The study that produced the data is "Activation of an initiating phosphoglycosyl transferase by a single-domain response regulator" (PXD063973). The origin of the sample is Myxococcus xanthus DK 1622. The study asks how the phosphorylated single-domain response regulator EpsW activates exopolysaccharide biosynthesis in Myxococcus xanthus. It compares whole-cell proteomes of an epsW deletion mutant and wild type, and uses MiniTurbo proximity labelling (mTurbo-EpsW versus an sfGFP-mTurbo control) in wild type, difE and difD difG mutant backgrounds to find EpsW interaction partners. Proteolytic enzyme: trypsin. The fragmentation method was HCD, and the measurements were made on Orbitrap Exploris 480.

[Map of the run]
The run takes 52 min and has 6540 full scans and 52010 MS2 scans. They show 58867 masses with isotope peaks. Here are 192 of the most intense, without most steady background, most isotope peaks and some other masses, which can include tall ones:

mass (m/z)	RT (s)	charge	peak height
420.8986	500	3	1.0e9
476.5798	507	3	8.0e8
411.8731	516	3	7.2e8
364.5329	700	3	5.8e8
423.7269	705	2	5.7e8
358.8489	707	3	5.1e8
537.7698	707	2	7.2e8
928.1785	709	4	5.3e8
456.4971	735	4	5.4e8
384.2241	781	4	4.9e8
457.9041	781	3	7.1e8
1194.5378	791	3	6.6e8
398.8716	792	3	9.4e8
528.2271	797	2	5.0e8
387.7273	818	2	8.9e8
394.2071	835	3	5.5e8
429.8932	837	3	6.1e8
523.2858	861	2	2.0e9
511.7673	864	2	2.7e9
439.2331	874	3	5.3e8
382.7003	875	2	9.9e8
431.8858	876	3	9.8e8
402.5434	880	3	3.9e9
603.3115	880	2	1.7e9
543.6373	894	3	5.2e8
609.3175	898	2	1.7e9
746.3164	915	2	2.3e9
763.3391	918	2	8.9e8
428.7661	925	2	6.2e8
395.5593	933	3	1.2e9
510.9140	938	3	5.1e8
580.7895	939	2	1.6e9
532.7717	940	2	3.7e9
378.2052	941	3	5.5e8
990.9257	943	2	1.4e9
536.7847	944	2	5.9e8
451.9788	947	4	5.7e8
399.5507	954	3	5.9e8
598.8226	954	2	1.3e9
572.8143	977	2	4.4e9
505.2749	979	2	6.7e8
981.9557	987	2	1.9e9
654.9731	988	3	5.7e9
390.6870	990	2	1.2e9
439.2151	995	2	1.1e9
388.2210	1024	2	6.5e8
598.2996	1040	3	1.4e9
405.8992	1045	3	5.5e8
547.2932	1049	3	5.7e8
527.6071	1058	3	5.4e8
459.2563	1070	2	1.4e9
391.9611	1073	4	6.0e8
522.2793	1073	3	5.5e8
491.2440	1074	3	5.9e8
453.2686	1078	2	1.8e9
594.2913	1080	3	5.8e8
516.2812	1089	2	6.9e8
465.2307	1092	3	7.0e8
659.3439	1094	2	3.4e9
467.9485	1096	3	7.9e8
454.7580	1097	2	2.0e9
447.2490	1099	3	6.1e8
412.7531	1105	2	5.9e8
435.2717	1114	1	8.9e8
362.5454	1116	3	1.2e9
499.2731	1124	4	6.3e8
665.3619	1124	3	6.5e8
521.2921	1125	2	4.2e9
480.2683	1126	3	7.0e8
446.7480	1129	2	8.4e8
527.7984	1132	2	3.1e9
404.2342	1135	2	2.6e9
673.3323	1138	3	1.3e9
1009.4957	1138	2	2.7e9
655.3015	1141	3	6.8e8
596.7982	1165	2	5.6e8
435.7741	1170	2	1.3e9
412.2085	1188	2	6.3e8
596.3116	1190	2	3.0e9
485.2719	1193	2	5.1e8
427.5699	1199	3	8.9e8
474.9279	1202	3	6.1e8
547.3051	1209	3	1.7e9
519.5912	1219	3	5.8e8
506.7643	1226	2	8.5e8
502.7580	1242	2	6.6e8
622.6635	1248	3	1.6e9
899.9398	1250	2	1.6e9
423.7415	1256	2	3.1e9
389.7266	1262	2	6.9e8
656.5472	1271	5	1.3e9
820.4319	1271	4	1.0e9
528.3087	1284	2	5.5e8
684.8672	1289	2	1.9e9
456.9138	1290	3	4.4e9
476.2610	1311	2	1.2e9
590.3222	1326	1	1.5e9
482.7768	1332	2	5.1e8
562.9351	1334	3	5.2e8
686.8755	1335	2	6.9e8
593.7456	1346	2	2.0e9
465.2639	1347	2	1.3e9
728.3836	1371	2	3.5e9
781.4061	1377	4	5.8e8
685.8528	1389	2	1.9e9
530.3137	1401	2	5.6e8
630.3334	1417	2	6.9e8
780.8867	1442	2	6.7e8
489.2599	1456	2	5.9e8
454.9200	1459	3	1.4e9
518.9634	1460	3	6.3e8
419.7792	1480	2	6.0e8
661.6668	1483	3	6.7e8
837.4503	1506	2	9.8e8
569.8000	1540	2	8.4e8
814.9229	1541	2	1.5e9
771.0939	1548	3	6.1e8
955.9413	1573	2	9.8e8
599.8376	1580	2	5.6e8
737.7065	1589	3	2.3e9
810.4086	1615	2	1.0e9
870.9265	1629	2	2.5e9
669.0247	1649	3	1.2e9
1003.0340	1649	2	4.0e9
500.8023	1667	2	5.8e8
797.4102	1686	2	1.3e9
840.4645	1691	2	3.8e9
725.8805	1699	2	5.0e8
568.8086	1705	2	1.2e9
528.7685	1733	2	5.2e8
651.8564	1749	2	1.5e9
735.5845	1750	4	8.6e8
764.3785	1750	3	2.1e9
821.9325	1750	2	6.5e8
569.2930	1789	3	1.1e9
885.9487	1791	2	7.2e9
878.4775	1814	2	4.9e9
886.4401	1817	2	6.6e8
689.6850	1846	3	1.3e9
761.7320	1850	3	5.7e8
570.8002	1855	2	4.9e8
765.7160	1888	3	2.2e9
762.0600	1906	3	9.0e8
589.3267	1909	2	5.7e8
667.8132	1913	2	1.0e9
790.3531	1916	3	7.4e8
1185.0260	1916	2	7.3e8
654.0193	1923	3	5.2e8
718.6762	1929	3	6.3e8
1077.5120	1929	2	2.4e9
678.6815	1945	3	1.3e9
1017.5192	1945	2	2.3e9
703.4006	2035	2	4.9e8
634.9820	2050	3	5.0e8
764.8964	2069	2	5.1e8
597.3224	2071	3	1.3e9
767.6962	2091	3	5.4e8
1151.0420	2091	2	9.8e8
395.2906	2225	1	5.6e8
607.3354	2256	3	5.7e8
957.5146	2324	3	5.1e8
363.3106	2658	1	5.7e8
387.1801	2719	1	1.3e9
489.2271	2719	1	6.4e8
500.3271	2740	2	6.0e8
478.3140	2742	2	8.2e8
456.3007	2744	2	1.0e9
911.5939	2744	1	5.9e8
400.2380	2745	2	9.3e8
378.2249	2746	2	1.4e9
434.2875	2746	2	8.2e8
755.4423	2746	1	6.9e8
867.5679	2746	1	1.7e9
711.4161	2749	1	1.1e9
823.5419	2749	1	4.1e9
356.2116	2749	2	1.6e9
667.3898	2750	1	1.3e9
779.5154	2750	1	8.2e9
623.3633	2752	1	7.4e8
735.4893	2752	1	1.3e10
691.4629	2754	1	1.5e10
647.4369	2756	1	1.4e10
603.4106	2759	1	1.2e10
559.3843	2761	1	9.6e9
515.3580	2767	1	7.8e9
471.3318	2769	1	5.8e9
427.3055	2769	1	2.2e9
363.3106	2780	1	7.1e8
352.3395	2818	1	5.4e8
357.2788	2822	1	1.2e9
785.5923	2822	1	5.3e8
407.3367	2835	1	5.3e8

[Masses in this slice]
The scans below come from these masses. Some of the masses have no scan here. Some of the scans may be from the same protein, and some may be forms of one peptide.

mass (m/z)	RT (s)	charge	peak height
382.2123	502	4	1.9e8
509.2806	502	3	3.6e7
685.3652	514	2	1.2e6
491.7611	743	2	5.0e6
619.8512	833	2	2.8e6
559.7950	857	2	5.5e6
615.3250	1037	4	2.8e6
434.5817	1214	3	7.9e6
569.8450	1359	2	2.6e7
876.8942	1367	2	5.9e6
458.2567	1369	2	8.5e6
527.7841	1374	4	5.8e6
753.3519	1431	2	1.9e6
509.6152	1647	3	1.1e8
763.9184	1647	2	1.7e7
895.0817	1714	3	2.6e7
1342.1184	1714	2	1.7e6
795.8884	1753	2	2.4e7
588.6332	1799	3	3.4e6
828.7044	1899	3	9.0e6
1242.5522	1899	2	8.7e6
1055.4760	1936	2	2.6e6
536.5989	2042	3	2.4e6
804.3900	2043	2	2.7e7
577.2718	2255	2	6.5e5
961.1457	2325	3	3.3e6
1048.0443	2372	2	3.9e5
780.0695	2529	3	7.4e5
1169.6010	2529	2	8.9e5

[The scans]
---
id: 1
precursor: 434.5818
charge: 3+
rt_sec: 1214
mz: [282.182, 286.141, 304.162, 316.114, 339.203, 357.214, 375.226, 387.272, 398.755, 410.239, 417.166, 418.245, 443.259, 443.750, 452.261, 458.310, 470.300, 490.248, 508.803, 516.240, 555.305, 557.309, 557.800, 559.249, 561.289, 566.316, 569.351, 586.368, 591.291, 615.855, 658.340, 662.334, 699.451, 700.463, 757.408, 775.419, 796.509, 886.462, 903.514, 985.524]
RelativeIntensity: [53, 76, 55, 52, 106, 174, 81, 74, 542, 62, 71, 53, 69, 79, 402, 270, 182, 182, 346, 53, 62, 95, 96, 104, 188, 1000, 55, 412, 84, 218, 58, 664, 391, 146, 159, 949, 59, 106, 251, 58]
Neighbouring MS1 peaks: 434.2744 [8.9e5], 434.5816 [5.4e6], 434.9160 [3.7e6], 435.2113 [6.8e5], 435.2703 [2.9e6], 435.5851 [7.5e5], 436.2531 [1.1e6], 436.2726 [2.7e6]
Peptide: AVDLKLTADEVK - 99%
From: Oxidoreductase, aldo/keto reductase family (MXAN_4003, Q1D590)
Ion assignments: b3 286.141 | internal-ADE 316.114 | y3-H2O 357.214 | y3 375.226 | y8-H2O²⁺ 443.259 | y8-NH3²⁺ 443.750 | y8²⁺ 452.261 | internal-DLKL 470.300 | y4 490.248 | y9²⁺ 508.803 | y10-H2O²⁺ 557.309 | y10-NH3²⁺ 557.800 | y5 561.289 | y10²⁺ 566.316 | y11²⁺ 615.855 | y6 662.334 | y7-H2O 757.408 | y7 775.419 | y8 903.514
Likely also present: APLQAIVR, charge 2, m/z 434.27; its peaks: b3 282.182 | y3 387.272 | b4 410.239 | y4 458.310 | y5 586.368 | y6 699.451 | y7 796.509

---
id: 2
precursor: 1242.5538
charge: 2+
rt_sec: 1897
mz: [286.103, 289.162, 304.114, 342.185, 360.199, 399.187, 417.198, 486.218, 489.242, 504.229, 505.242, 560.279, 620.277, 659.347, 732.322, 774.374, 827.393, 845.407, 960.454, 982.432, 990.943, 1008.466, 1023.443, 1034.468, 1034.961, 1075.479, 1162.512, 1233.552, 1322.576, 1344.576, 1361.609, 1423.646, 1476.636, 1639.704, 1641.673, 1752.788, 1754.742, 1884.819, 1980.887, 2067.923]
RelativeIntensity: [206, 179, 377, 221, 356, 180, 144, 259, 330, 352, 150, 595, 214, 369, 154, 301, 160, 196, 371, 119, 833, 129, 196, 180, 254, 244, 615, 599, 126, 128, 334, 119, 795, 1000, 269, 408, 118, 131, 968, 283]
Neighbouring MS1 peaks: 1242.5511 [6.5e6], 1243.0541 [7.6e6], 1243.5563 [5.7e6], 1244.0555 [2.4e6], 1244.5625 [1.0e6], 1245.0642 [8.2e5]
Peptide: SDTLSPMLYDQASDWDVAEANR - 99%
From: Oxidoreductase, aldo/keto reductase family (MXAN_4003, Q1D590)
Ion assignments: b3-H2O 286.103 | y2 289.162 | b3 304.114 | internal-PML 342.185 | y3 360.199 | b4-H2O 399.187 | b4 417.198 | b5-H2O 486.218 | y4 489.242 | b5 504.229 | y5 560.279 | internal-PMLYD 620.277 | y6 659.347 | b7 732.322 | y7 774.374 | b8-H2O 827.393 | b8 845.407 | y8 960.454 | y17-NH3²⁺ 982.432 | y17²⁺ 990.943 | b9 1008.466 | y18²⁺ 1034.468 | y18²⁺ M+1 1034.961 | y9 1075.479 | y10 1162.512 | y11 1233.552 | y12-NH3 1344.576 | y12 1361.609 | y13 1476.636 | y14 1639.704 | y15 1752.788 | y17 1980.887 | y18 2067.923

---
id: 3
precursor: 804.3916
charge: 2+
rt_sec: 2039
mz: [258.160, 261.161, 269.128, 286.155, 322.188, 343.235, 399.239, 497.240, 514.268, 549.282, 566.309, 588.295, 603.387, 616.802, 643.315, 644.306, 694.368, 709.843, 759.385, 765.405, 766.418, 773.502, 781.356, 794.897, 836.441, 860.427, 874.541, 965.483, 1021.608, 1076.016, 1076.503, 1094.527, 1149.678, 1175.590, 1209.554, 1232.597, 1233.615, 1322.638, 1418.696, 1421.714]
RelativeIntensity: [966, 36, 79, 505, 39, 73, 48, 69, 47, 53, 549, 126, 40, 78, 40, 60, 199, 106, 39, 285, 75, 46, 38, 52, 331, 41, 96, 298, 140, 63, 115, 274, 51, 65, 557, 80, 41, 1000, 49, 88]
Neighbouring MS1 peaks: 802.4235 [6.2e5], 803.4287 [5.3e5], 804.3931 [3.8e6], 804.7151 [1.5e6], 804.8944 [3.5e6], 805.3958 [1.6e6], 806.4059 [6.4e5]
Peptide: WVLDEEAAQPFFR - 90%
From: Oxidoreductase, aldo/keto reductase family (MXAN_4003, Q1D590)
Ion assignments: a2 258.160 | b2 286.155 | y2 322.188 | b3 399.239 | b4 514.268 | y4-NH3 549.282 | y4 566.309 | b5 643.315 | y5 694.368 | y6 765.405 | y7 836.441 | y8 965.483 | y9 1094.527 | y10 1209.554 | y11 1322.638 | y12 1421.714

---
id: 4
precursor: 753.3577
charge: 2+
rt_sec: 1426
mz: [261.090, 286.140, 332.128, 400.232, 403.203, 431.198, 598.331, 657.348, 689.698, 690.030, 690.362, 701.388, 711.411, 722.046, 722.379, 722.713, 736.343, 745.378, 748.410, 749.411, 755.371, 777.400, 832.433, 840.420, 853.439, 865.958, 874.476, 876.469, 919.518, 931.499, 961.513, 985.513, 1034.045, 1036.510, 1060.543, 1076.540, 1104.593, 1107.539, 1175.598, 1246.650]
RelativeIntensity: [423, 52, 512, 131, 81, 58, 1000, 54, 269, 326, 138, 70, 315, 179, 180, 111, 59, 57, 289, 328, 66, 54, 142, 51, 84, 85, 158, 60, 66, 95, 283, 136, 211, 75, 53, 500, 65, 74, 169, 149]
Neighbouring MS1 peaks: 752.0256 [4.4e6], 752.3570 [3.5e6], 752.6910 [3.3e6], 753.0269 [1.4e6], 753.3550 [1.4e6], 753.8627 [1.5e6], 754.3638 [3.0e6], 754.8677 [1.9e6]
Peptide: no peptide assigned

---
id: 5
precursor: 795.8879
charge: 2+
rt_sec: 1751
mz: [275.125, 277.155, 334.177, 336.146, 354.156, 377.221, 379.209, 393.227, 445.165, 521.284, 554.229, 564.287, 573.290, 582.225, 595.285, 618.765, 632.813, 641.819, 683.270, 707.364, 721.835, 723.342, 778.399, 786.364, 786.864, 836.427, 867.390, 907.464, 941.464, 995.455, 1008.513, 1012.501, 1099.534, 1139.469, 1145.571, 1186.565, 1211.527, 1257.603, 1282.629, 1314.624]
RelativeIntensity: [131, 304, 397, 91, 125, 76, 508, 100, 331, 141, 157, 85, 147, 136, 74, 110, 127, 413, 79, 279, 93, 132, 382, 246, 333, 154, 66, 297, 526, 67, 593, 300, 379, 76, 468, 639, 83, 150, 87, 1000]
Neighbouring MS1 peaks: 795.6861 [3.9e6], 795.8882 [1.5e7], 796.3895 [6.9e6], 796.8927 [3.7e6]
Peptide: YLGASSAYAWQFAR - 99%
From: Oxidoreductase, aldo/keto reductase family (MXAN_4003, Q1D590)
Ion assignments: b2 277.155 | b3 334.177 | y3 393.227 | y4 521.284 | y5 707.364 | y6 778.399 | y7 941.464 | y8 1012.501 | y9 1099.534 | y10 1186.565 | y11 1257.603 | y12 1314.624

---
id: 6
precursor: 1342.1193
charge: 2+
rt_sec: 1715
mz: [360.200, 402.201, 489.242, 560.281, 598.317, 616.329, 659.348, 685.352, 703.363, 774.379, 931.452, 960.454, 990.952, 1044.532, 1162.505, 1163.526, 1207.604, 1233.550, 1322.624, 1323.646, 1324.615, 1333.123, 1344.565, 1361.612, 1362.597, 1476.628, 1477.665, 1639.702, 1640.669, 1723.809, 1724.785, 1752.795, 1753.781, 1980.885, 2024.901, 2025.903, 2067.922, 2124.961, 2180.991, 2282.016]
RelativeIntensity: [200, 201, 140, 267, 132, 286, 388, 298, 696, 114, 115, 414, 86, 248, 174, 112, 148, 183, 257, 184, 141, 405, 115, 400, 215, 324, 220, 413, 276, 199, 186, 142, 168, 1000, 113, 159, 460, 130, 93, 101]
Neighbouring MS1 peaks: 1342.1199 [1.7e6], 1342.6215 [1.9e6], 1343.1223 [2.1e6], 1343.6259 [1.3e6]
Relative to scan 2, the neutral mass is about 199.13 Da heavier. Recurring here: that scan's y11, y12, y13, y14, y15, y17, y17²⁺ and y18. Moved by the same mass: scan 2's b4 to 616.329 (b6 here), b5 to 703.363 (b7 here), b7 to 931.452 (b9 here), b8 to 1044.532 (b10 here), b9 to 1207.604 (b11 here).
Peptide: AKSDTLSPMLYDQASDWDVAEANR - 99%
From: Oxidoreductase, aldo/keto reductase family (MXAN_4003, Q1D590)
Ion assignments: y3 360.200 | b4 402.201 | y4 489.242 | y5 560.281 | b6-H2O 598.317 | b6 616.329 | y6 659.348 | b7-H2O 685.352 | b7 703.363 | y7 774.379 | b9 931.452 | y8 960.454 | y17²⁺ 990.952 | b10 1044.532 | y10 1162.505 | b11 1207.604 | y11 1233.550 | b12 1322.624 | prec-H2O²⁺ 1333.123 | y12-NH3 1344.565 | y12 1361.612 | y13 1476.628 | y14 1639.702 | b16 1723.809 | y15 1752.795 | y17 1980.885 | b18 2024.901 | b18 M+1 2025.903 | y18 2067.922 | y19 2180.991 | y20 2282.016

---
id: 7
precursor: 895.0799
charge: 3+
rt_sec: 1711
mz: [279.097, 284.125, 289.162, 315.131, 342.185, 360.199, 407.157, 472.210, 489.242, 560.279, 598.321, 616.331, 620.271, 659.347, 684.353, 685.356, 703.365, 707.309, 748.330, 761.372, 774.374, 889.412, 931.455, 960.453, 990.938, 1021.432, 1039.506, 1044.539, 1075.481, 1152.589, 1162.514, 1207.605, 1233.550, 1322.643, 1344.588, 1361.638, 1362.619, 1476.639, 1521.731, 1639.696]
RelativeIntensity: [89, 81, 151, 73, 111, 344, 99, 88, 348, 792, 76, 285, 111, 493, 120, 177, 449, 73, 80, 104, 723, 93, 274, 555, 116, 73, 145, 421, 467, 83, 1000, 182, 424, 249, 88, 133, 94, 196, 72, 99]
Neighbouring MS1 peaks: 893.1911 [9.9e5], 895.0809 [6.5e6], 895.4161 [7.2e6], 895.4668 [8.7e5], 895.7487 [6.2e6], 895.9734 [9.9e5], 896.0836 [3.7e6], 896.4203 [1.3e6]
Same neutral mass as scan 6, at another charge and at about the same time. Recurring here: scan 6's y6, y7, y8, y10, y11, y13, y14 and y17²⁺.
Peptide: AKSDTLSPMLYDQASDWDVAEANR - 99%
From: Oxidoreductase, aldo/keto reductase family (MXAN_4003, Q1D590)
Ion assignments: internal-YD 279.097 | y2 289.162 | internal-DQA 315.131 | internal-PML 342.185 | y3 360.199 | internal-YDQ 407.157 | y4 489.242 | y5 560.279 | b6-H2O 598.321 | b6 616.331 | y6 659.347 | b7-H2O 685.356 | b7 703.365 | internal-PMLYDQ 748.330 | b14²⁺ 761.372 | y7 774.374 | prec-NH3³⁺ 889.412 | b9 931.455 | y8 960.453 | y17²⁺ 990.938 | b10 1044.539 | y9 1075.481 | y10 1162.514 | b11 1207.605 | y11 1233.550 | y12-NH3 1344.588 | y13 1476.639 | b14 1521.731 | y14 1639.696

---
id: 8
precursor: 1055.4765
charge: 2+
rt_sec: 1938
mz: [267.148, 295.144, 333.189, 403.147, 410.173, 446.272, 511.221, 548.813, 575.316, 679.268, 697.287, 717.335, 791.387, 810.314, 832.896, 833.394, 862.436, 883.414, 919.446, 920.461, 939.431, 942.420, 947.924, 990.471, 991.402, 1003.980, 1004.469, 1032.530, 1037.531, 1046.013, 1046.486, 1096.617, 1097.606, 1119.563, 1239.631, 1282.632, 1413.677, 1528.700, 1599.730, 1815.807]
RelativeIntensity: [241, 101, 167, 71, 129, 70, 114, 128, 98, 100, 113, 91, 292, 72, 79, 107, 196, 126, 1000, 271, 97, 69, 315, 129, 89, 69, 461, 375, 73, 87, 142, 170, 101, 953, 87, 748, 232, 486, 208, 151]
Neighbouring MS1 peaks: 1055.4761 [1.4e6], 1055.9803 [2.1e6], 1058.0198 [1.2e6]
Peptide: FFDTADMYSLGASEEITGR - 99%
From: Oxidoreductase, aldo/keto reductase family (MXAN_4003, Q1D590)
Ion assignments: a2 267.148 | b2 295.144 | y3 333.189 | internal-DTAD 403.147 | b3 410.173 | y4 446.272 | b4 511.221 | y5 575.316 | b6-H2O 679.268 | b6 697.287 | y7 791.387 | b7-H2O 810.314 | y8 862.436 | y9 919.446 | b8 991.402 | y10 1032.530 | prec-H2O²⁺ 1046.486 | y11 1119.563 | y12 1282.632 | y13 1413.677 | y14 1528.700 | y15 1599.730 | y17 1815.807

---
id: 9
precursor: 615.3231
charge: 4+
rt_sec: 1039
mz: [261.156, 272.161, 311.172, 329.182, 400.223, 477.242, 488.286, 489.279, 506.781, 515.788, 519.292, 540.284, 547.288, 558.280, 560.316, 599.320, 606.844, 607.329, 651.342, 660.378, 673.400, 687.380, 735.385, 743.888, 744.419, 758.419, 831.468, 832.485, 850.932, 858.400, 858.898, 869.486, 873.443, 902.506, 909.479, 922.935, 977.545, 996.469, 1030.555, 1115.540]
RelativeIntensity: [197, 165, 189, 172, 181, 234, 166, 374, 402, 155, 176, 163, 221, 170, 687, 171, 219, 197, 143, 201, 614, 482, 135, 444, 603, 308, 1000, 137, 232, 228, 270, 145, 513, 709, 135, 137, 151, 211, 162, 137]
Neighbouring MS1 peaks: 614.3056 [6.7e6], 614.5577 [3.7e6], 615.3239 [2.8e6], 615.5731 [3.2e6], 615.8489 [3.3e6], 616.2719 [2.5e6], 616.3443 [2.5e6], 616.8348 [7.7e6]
Peptide: unassigned

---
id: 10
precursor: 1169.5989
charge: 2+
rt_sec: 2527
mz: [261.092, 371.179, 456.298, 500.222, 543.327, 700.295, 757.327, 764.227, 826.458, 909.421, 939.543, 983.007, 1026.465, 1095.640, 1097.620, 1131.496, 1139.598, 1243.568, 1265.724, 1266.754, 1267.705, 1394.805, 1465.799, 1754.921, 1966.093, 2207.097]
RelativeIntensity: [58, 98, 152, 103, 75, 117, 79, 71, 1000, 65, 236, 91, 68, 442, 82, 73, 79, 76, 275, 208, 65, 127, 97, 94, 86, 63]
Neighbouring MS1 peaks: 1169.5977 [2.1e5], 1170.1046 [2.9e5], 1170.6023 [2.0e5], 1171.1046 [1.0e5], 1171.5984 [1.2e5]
Peptide: EMLPLC[+57.0215]EAEGIGVIPWSPLAR - 99%
From: Oxidoreductase, aldo/keto reductase family (MXAN_4003, Q1D590)
Ion assignments: b2 261.092 | internal-PLC[+57.0215] 371.179 | y4 456.298 | internal-PLC[+57.0215]E 500.222 | y5 543.327 | internal-PLC[+57.0215]EAE 700.295 | y7 826.458 | y8 939.543 | y18²⁺ 983.007 | y10 1095.640 | b11 1243.568 | y12 1265.724 | y13 1394.805 | y14 1465.799 | y16 1754.921

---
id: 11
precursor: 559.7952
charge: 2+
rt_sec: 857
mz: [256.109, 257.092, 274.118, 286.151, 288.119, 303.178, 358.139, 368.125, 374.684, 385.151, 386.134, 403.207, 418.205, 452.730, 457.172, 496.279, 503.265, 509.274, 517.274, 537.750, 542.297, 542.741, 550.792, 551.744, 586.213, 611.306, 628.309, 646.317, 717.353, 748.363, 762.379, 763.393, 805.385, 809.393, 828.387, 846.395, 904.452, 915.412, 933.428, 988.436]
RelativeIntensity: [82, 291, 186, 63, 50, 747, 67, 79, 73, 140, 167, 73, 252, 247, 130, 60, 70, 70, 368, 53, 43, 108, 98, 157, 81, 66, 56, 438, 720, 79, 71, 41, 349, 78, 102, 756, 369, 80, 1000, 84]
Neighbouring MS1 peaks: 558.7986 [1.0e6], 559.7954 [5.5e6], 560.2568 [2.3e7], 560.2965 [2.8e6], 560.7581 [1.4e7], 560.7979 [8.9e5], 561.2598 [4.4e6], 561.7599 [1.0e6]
Peptide: unknown
Some peaks fit a peptide that may have been co-isolated: WSEAEVDQR, charge 2, m/z 560.26; its peaks: b2 274.118 | y2 303.178 | y3 418.205 | y4 517.274 | y5 646.317 | y6 717.353 | y7 846.395 | y8 933.428

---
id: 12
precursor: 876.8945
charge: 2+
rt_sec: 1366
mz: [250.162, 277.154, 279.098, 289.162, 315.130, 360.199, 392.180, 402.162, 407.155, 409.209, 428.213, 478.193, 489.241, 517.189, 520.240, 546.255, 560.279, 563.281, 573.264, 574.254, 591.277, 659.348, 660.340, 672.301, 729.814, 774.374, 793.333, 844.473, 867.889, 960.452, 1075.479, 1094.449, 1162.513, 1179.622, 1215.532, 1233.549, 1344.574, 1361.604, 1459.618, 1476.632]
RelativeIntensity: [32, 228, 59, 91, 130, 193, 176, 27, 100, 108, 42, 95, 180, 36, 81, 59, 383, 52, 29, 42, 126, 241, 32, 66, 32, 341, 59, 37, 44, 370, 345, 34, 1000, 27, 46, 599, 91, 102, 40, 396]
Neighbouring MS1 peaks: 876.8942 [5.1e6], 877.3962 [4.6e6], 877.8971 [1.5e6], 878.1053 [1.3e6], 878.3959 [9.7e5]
Against scan 2, the neutral mass is about 731.32 Da lighter. Recurring here: scan 2's y6, y7, y8, y9, y10, y11, y12 and y13. Shifted by that mass: that scan's b9 to 277.154 (b2 here).
Peptide: LYDQASDWDVAEANR - 99%
From: Oxidoreductase, aldo/keto reductase family (MXAN_4003, Q1D590)
Ion assignments: b2 277.154 | internal-YD 279.098 | y2 289.162 | internal-DQA 315.130 | y3 360.199 | b3 392.180 | internal-DQAS 402.162 | internal-YDQ 407.155 | internal-YDQA 478.193 | y4 489.241 | b4 520.240 | y5 560.279 | a5 563.281 | b5-H2O 573.264 | b5-NH3 574.254 | b5 591.277 | y6 659.348 | y12-H2O²⁺ 672.301 | y13-H2O²⁺ 729.814 | y7 774.374 | b7 793.333 | prec-H2O²⁺ 867.889 | y8 960.452 | y9 1075.479 | b9 1094.449 | y10 1162.513 | y11-H2O 1215.532 | y11 1233.549 | y12-NH3 1344.574 | y12 1361.604 | y13-NH3 1459.618 | y13 1476.632

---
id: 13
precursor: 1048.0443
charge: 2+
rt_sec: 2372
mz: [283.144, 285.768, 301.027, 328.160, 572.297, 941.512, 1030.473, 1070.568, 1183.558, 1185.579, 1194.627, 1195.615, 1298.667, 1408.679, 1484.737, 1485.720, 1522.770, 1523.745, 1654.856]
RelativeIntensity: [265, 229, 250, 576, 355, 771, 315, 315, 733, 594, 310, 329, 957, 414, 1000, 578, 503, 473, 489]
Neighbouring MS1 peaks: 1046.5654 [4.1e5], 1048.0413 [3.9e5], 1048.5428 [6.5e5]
Peptide: VNNIGLWLDEPEELLGQR - 90%
From: Oxidoreductase, FAD-dependent (MXAN_2811, Q1D8J5)
Ion assignments: b3 328.160 | y8 941.512 | y9 1070.568 | y10 1185.579 | y11 1298.667 | y12 1484.737 | y14 1654.856

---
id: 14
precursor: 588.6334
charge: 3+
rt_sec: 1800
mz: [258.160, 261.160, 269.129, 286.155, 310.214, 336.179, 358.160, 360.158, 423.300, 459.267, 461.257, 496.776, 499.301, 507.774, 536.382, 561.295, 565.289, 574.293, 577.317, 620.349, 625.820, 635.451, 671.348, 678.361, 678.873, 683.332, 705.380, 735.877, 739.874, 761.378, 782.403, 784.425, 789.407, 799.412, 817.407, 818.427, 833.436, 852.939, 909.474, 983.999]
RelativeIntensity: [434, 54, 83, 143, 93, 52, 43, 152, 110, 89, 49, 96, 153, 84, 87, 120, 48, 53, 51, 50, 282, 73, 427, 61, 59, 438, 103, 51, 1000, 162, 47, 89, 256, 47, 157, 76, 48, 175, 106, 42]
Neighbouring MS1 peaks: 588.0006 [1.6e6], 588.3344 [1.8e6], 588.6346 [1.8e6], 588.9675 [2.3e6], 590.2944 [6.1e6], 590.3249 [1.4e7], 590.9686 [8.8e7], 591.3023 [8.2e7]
Peptide: WVLDEEAAQPFFRR - 99%
From: Oxidoreductase, aldo/keto reductase family (MXAN_4003, Q1D590)
Ion assignments: a2 258.160 | b2 286.155 | internal-LDE 358.160 | y7²⁺ 461.257 | y8²⁺ 496.776 | y9²⁺ 561.295 | y10²⁺ 625.820 | y11²⁺ 683.332 | y5-NH3 705.380 | y12²⁺ 739.874 | y13²⁺ 789.407 | y6-NH3 833.436

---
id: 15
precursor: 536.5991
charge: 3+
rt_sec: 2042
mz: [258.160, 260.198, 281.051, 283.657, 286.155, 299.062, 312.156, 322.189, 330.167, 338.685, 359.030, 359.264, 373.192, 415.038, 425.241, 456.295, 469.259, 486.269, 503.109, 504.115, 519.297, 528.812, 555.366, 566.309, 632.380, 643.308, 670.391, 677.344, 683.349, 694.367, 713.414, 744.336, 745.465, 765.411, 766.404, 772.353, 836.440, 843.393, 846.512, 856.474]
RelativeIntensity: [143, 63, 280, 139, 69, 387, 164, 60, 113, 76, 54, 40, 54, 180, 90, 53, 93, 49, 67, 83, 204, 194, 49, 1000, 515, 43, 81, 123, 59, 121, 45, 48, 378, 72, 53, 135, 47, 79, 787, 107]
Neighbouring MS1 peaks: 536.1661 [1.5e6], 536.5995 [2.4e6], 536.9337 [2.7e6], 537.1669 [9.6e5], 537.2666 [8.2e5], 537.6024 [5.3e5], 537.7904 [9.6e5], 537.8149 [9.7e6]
The same neutral mass as scan 3, at another charge and at about the same time. Shared peaks include that scan's b2, b5, y2, y4, y5, y6 and y7.
Peptide: WVLDEEAAQPFFR - 99%
From: Oxidoreductase, aldo/keto reductase family (MXAN_4003, Q1D590)
Ion assignments: a2 258.160 | y4²⁺ 283.657 | b2 286.155 | y2 322.189 | y3 469.259 | y4 566.309 | b5 643.308 | y5-NH3 677.344 | y5 694.367 | y6 765.411 | b6 772.353 | y7 836.440 | b7 843.393

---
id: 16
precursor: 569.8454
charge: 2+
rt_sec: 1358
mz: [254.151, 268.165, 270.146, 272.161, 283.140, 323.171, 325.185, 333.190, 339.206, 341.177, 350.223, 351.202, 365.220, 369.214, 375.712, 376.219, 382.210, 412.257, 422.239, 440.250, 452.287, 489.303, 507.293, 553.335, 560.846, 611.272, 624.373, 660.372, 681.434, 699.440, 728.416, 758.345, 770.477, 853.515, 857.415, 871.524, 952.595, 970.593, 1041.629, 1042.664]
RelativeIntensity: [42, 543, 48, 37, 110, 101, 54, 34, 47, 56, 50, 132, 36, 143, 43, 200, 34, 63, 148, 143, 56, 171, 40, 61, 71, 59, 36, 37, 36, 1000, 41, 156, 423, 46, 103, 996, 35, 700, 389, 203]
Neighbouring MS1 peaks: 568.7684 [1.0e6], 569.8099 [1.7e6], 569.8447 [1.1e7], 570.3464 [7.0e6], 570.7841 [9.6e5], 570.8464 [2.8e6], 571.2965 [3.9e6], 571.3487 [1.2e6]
Peptide: PAVTAPIIGATK - 99%
From: Oxidoreductase, aldo/keto reductase family (MXAN_4003, Q1D590)
Ion assignments: internal-AVT-H2O 254.151 | b3 268.165 | internal-TAP 270.146 | internal-AVT 272.161 | y7²⁺ 350.223 | b4-H2O 351.202 | b4 369.214 | y4 376.219 | a5 412.257 | b5-H2O 422.239 | b5 440.250 | internal-PIIGA 452.287 | y5 489.303 | internal-PIIGAT 553.335 | y7-H2O 681.434 | y7 699.440 | y8 770.477 | y9-H2O 853.515 | y9 871.524 | y10 970.593 | y11 1041.629

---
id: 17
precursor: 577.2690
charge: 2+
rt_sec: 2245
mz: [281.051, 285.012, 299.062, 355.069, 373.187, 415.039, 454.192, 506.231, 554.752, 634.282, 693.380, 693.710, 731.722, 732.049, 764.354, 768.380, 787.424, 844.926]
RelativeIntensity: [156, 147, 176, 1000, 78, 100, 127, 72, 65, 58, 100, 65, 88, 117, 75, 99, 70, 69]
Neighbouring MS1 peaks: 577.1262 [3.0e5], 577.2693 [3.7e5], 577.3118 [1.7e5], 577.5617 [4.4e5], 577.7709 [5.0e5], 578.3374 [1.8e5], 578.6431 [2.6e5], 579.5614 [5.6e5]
Peptide: AVYGDAAMEAR - 45% or none of these - 55%
From: CRISPR-associated RAMP protein Cmr6 (cmr6, Q1CW33), if the peptide is right
Ion assignments: b4-H2O 373.187 | b5 506.231

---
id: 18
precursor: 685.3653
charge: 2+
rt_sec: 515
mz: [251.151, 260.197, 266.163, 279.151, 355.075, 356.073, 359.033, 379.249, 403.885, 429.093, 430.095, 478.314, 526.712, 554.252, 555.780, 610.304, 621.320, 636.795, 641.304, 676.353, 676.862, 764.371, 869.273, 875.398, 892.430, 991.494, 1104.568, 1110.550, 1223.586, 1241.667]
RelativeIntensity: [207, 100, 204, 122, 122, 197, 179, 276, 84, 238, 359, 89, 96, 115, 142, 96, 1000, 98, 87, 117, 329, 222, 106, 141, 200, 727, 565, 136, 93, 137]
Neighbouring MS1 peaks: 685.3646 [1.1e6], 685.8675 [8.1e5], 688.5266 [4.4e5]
Peptide: KHIVQGC[+57.0215]EASLK - 99%
From: Oxidoreductase, aldo/keto reductase family (MXAN_4003, Q1D590)
Ion assignments: internal-HI 251.151 | y2 260.197 | b2 266.163 | b3 379.249 | b4 478.314 | b10²⁺ 555.780 | y11²⁺ 621.320 | prec-H2O²⁺ 676.353 | prec-NH3²⁺ 676.862 | y7 764.371 | y8-NH3 875.398 | y8 892.430 | y9 991.494 | y10 1104.568 | b10 1110.550

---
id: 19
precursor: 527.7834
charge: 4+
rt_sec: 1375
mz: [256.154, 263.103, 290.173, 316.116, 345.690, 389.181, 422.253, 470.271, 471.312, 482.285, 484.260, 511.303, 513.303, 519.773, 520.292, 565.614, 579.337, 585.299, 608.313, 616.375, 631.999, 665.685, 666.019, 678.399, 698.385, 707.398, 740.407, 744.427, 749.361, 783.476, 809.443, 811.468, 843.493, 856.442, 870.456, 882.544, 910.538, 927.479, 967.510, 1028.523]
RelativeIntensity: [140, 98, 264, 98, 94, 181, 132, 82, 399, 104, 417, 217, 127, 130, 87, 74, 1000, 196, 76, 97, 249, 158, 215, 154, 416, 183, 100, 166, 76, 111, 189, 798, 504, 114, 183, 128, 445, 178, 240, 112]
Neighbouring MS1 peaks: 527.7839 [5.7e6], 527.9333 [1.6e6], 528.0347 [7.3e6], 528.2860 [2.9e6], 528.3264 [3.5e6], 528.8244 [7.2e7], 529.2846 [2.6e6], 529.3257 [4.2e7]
Peptide: LTADEVKALEAPYQPHAVR - 99%
From: Oxidoreductase, aldo/keto reductase family (MXAN_4003, Q1D590)
Ion assignments: y5²⁺ 290.173 | internal-ADE 316.116 | y6-NH3²⁺ 345.690 | internal-PYQ 389.181 | y4 482.285 | y8²⁺ 484.260 | y9²⁺ 519.773 | y5 579.337 | y16³⁺ 608.313 | y17³⁺ 631.999 | y18³⁺ 665.685 | y18³⁺ M+1 666.019 | y6 707.398 | y13²⁺ 740.407 | y7 870.456 | y8 967.510

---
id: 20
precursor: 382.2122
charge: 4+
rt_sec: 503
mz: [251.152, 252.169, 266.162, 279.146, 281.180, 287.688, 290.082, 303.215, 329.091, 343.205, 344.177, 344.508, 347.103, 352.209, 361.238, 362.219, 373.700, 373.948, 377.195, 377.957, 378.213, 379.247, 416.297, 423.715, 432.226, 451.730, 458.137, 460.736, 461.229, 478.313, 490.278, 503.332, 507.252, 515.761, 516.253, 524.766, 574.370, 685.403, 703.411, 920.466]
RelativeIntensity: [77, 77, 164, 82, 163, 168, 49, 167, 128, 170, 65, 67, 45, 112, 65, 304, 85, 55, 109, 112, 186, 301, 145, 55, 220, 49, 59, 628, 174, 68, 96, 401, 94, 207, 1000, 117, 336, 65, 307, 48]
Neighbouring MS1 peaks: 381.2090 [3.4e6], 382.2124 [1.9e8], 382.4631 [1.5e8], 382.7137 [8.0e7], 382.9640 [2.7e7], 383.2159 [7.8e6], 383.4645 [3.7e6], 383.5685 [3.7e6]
Relative to scan 18, the neutral mass is about 156.10 Da heavier. The peaks in common include scan 18's b2, b3 and b4. Shifted by that mass: scan 18's y2 to 416.297 (y3 here), y7 to 920.466 (y8 here).
Peptide: KHIVQGC[+57.0215]EASLKR - 99%
From: Oxidoreductase, aldo/keto reductase family (MXAN_4003, Q1D590)
Ion assignments: internal-HI 251.152 | y4²⁺ 252.169 | b2 266.162 | y5²⁺ 287.688 | internal-C[+57.0215]E 290.082 | y2 303.215 | internal-GC[+57.0215]E-H2O 329.091 | y6-H2O²⁺ 343.205 | internal-GC[+57.0215]E 347.103 | y6²⁺ 352.209 | b3-H2O 361.238 | b3-NH3 362.219 | prec-NH3⁴⁺ 377.957 | b3 379.247 | y3 416.297 | y7-NH3²⁺ 423.715 | y7²⁺ 432.226 | y8-H2O²⁺ 451.730 | y8²⁺ 460.736 | b4 478.313 | y4 503.332 | y9-H2O²⁺ 515.761 | y9-NH3²⁺ 516.253 | y9²⁺ 524.766 | y5 574.370 | y6-H2O 685.403 | y6 703.411 | y8 920.466

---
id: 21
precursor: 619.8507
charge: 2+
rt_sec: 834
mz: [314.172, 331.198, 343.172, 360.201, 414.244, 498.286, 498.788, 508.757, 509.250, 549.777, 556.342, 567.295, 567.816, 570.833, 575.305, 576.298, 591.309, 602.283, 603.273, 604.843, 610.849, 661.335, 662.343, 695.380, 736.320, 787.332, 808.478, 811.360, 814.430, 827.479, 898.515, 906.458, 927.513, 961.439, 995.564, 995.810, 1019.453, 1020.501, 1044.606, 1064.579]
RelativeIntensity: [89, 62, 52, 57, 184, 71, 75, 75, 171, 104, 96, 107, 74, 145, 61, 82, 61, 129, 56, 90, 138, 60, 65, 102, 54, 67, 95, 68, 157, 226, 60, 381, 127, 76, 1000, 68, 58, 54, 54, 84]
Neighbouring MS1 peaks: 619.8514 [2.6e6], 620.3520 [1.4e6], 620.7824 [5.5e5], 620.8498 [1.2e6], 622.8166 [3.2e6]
Peptide: unidentified
Some peaks fit a peptide that may have been co-isolated: VDVIEEPKPSK, charge 2, m/z 620.84; its peaks: b3 314.172 | y3 331.198 | y5 556.342 | y7 814.430 | y8 927.513

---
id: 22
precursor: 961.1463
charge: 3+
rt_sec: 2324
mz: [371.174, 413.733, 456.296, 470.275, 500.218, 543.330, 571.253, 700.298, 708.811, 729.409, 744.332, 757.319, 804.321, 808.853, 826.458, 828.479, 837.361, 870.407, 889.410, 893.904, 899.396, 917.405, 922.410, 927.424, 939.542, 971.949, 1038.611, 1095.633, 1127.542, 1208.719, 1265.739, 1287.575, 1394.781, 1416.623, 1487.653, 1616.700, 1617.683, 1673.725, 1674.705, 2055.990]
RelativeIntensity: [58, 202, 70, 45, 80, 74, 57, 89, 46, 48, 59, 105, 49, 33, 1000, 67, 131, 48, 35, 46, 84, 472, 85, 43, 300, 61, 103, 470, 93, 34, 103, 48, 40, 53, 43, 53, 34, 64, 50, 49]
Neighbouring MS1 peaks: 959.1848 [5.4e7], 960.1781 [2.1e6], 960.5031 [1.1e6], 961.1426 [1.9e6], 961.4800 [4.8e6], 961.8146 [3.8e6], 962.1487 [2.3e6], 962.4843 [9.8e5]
Relative to scan 10, the neutral mass is about 543.23 Da heavier. Recurring here: that scan's y4, y5, y7, y8, y10, y12 and y13. Moved by the same mass: that scan's b2 to 804.321 (b6 here).
Peptide: EEEREMLPLC[+57.0215]EAEGIGVIPWSPLAR - 99%
From: Oxidoreductase, aldo/keto reductase family (MXAN_4003, Q1D590)
Ion assignments: internal-PLC[+57.0215] 371.174 | y7²⁺ 413.733 | y4 456.296 | y8²⁺ 470.275 | internal-PLC[+57.0215]E 500.218 | y5 543.330 | internal-PLC[+57.0215]EA 571.253 | b11-NH3²⁺ 700.298 | b11²⁺ 708.811 | y6 729.409 | b12²⁺ 744.332 | b6 804.321 | b13²⁺ 808.853 | y7 826.458 | b14²⁺ 837.361 | a7 889.410 | b15²⁺ 893.904 | b7-H2O 899.396 | b7 917.405 | b16²⁺ 922.410 | y8 939.542 | b17²⁺ 971.949 | y9 1038.611 | y10 1095.633 | b9 1127.542 | y11 1208.719 | y12 1265.739 | b10 1287.575 | y13 1394.781 | b11 1416.623 | b12 1487.653 | b13 1616.700 | b14 1673.725 | b18 2055.990

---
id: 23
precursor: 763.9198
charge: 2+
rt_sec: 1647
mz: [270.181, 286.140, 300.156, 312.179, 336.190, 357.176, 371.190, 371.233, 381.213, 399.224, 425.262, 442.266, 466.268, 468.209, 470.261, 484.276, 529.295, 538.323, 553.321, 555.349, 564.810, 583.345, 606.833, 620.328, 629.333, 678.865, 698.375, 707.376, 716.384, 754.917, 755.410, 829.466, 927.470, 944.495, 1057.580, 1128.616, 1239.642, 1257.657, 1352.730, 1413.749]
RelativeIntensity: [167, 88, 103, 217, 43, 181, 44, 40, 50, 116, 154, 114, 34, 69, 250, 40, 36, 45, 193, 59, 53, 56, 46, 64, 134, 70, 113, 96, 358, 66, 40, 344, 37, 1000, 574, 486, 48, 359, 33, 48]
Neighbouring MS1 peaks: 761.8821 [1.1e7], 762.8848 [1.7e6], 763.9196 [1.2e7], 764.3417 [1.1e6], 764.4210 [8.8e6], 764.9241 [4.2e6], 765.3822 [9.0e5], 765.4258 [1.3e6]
Peptide: LGVEAIDLYQIHR - 99%
From: Oxidoreductase, aldo/keto reductase family (MXAN_4003, Q1D590)
Ion assignments: b3 270.181 | internal-GVE 286.140 | internal-VEA 300.156 | y2 312.179 | internal-GVEA 357.176 | b4-H2O 381.213 | b4 399.224 | y3 425.262 | a5 442.266 | b5 470.261 | y8²⁺ 529.295 | y4 553.321 | a6 555.349 | y9²⁺ 564.810 | b6 583.345 | y10-H2O²⁺ 620.328 | y10²⁺ 629.333 | y11²⁺ 678.865 | b7 698.375 | y12²⁺ 707.376 | y5 716.384 | prec-H2O²⁺ 754.917 | prec-NH3²⁺ 755.410 | y6 829.466 | y7-NH3 927.470 | y7 944.495 | y8 1057.580 | y9 1128.616 | y10-H2O 1239.642 | y10 1257.657 | b12 1352.730 | y12 1413.749

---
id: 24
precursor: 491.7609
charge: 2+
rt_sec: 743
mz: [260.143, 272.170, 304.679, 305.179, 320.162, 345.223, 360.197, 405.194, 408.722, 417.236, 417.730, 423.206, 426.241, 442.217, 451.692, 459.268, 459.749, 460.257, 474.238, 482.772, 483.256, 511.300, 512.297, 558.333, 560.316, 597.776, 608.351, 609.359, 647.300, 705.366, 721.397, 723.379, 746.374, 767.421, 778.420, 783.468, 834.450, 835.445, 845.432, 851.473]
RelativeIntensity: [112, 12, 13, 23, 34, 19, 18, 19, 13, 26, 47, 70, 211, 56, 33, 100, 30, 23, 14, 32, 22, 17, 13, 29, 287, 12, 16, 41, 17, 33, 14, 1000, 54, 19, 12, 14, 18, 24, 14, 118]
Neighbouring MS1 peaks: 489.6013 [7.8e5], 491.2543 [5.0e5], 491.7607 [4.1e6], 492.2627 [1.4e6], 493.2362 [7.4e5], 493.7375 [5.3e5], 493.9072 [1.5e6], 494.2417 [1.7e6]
Peptide: MKYTNLGR - 99%
From: Oxidoreductase, aldo/keto reductase family (MXAN_4003, Q1D590)
Ion assignments: b2 260.143 | y3 345.223 | b3-H2O 405.194 | y7-H2O²⁺ 417.236 | y7-NH3²⁺ 417.730 | b3 423.206 | y7²⁺ 426.241 | y4 459.268 | y5 560.316 | y6-H2O 705.366 | y6 723.379 | y7-NH3 834.450 | y7 851.473

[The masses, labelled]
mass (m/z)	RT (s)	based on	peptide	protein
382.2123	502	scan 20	KHIVQGC[+57.0215]EASLKR	Oxidoreductase, aldo/keto reductase family (Q1D590)
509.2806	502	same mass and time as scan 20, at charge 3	KHIVQGC[+57.0215]EASLKR	Oxidoreductase, aldo/keto reductase family (Q1D590)
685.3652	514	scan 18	KHIVQGC[+57.0215]EASLK	Oxidoreductase, aldo/keto reductase family (Q1D590)
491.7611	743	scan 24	MKYTNLGR	Oxidoreductase, aldo/keto reductase family (Q1D590)
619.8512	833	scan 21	unassigned	-
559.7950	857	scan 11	unassigned	-
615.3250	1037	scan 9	unassigned	-
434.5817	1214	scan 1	AVDLKLTADEVK	Oxidoreductase, aldo/keto reductase family (Q1D590)
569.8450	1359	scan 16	PAVTAPIIGATK	Oxidoreductase, aldo/keto reductase family (Q1D590)
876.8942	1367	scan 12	LYDQASDWDVAEANR	Oxidoreductase, aldo/keto reductase family (Q1D590)
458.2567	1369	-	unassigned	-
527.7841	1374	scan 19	LTADEVKALEAPYQPHAVR	Oxidoreductase, aldo/keto reductase family (Q1D590)
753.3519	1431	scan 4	unassigned	-
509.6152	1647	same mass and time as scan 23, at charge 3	LGVEAIDLYQIHR	Oxidoreductase, aldo/keto reductase family (Q1D590)
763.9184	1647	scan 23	LGVEAIDLYQIHR	Oxidoreductase, aldo/keto reductase family (Q1D590)
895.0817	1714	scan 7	AKSDTLSPMLYDQASDWDVAEANR	Oxidoreductase, aldo/keto reductase family (Q1D590)
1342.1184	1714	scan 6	AKSDTLSPMLYDQASDWDVAEANR	Oxidoreductase, aldo/keto reductase family (Q1D590)
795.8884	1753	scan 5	YLGASSAYAWQFAR	Oxidoreductase, aldo/keto reductase family (Q1D590)
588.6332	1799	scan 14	WVLDEEAAQPFFRR	Oxidoreductase, aldo/keto reductase family (Q1D590)
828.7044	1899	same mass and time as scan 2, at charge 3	SDTLSPMLYDQASDWDVAEANR	Oxidoreductase, aldo/keto reductase family (Q1D590)
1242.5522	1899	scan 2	SDTLSPMLYDQASDWDVAEANR	Oxidoreductase, aldo/keto reductase family (Q1D590)
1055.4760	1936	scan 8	FFDTADMYSLGASEEITGR	Oxidoreductase, aldo/keto reductase family (Q1D590)
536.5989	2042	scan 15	WVLDEEAAQPFFR	Oxidoreductase, aldo/keto reductase family (Q1D590)
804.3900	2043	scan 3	WVLDEEAAQPFFR	Oxidoreductase, aldo/keto reductase family (Q1D590)
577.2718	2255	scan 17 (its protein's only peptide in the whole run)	AVYGDAAMEAR (only a guess)	cmr6, if the peptide is right (rests on one peptide)
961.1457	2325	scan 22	EEEREMLPLC[+57.0215]EAEGIGVIPWSPLAR	Oxidoreductase, aldo/keto reductase family (Q1D590)
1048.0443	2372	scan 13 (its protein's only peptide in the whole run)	VNNIGLWLDEPEELLGQR	Oxidoreductase, FAD-dependent (Q1D8J5) (rests on one peptide)
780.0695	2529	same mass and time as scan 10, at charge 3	EMLPLC[+57.0215]EAEGIGVIPWSPLAR	Oxidoreductase, aldo/keto reductase family (Q1D590)
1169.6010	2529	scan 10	EMLPLC[+57.0215]EAEGIGVIPWSPLAR	Oxidoreductase, aldo/keto reductase family (Q1D590)

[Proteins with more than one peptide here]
- Scans 1, 2, 3, 5, 6, 7, 8, 10, 12, 14, 15, 16, 18, 19, 20, 22, 23 and 24: 16 peptides of Oxidoreductase, aldo/keto reductase family (MXAN_4003, Q1D590). These scans cover residues 1-8, 31-44, 52-70, 103-128, 153-166, 192-216, 235-258, 280-291 and 301-324 of its 326 residues.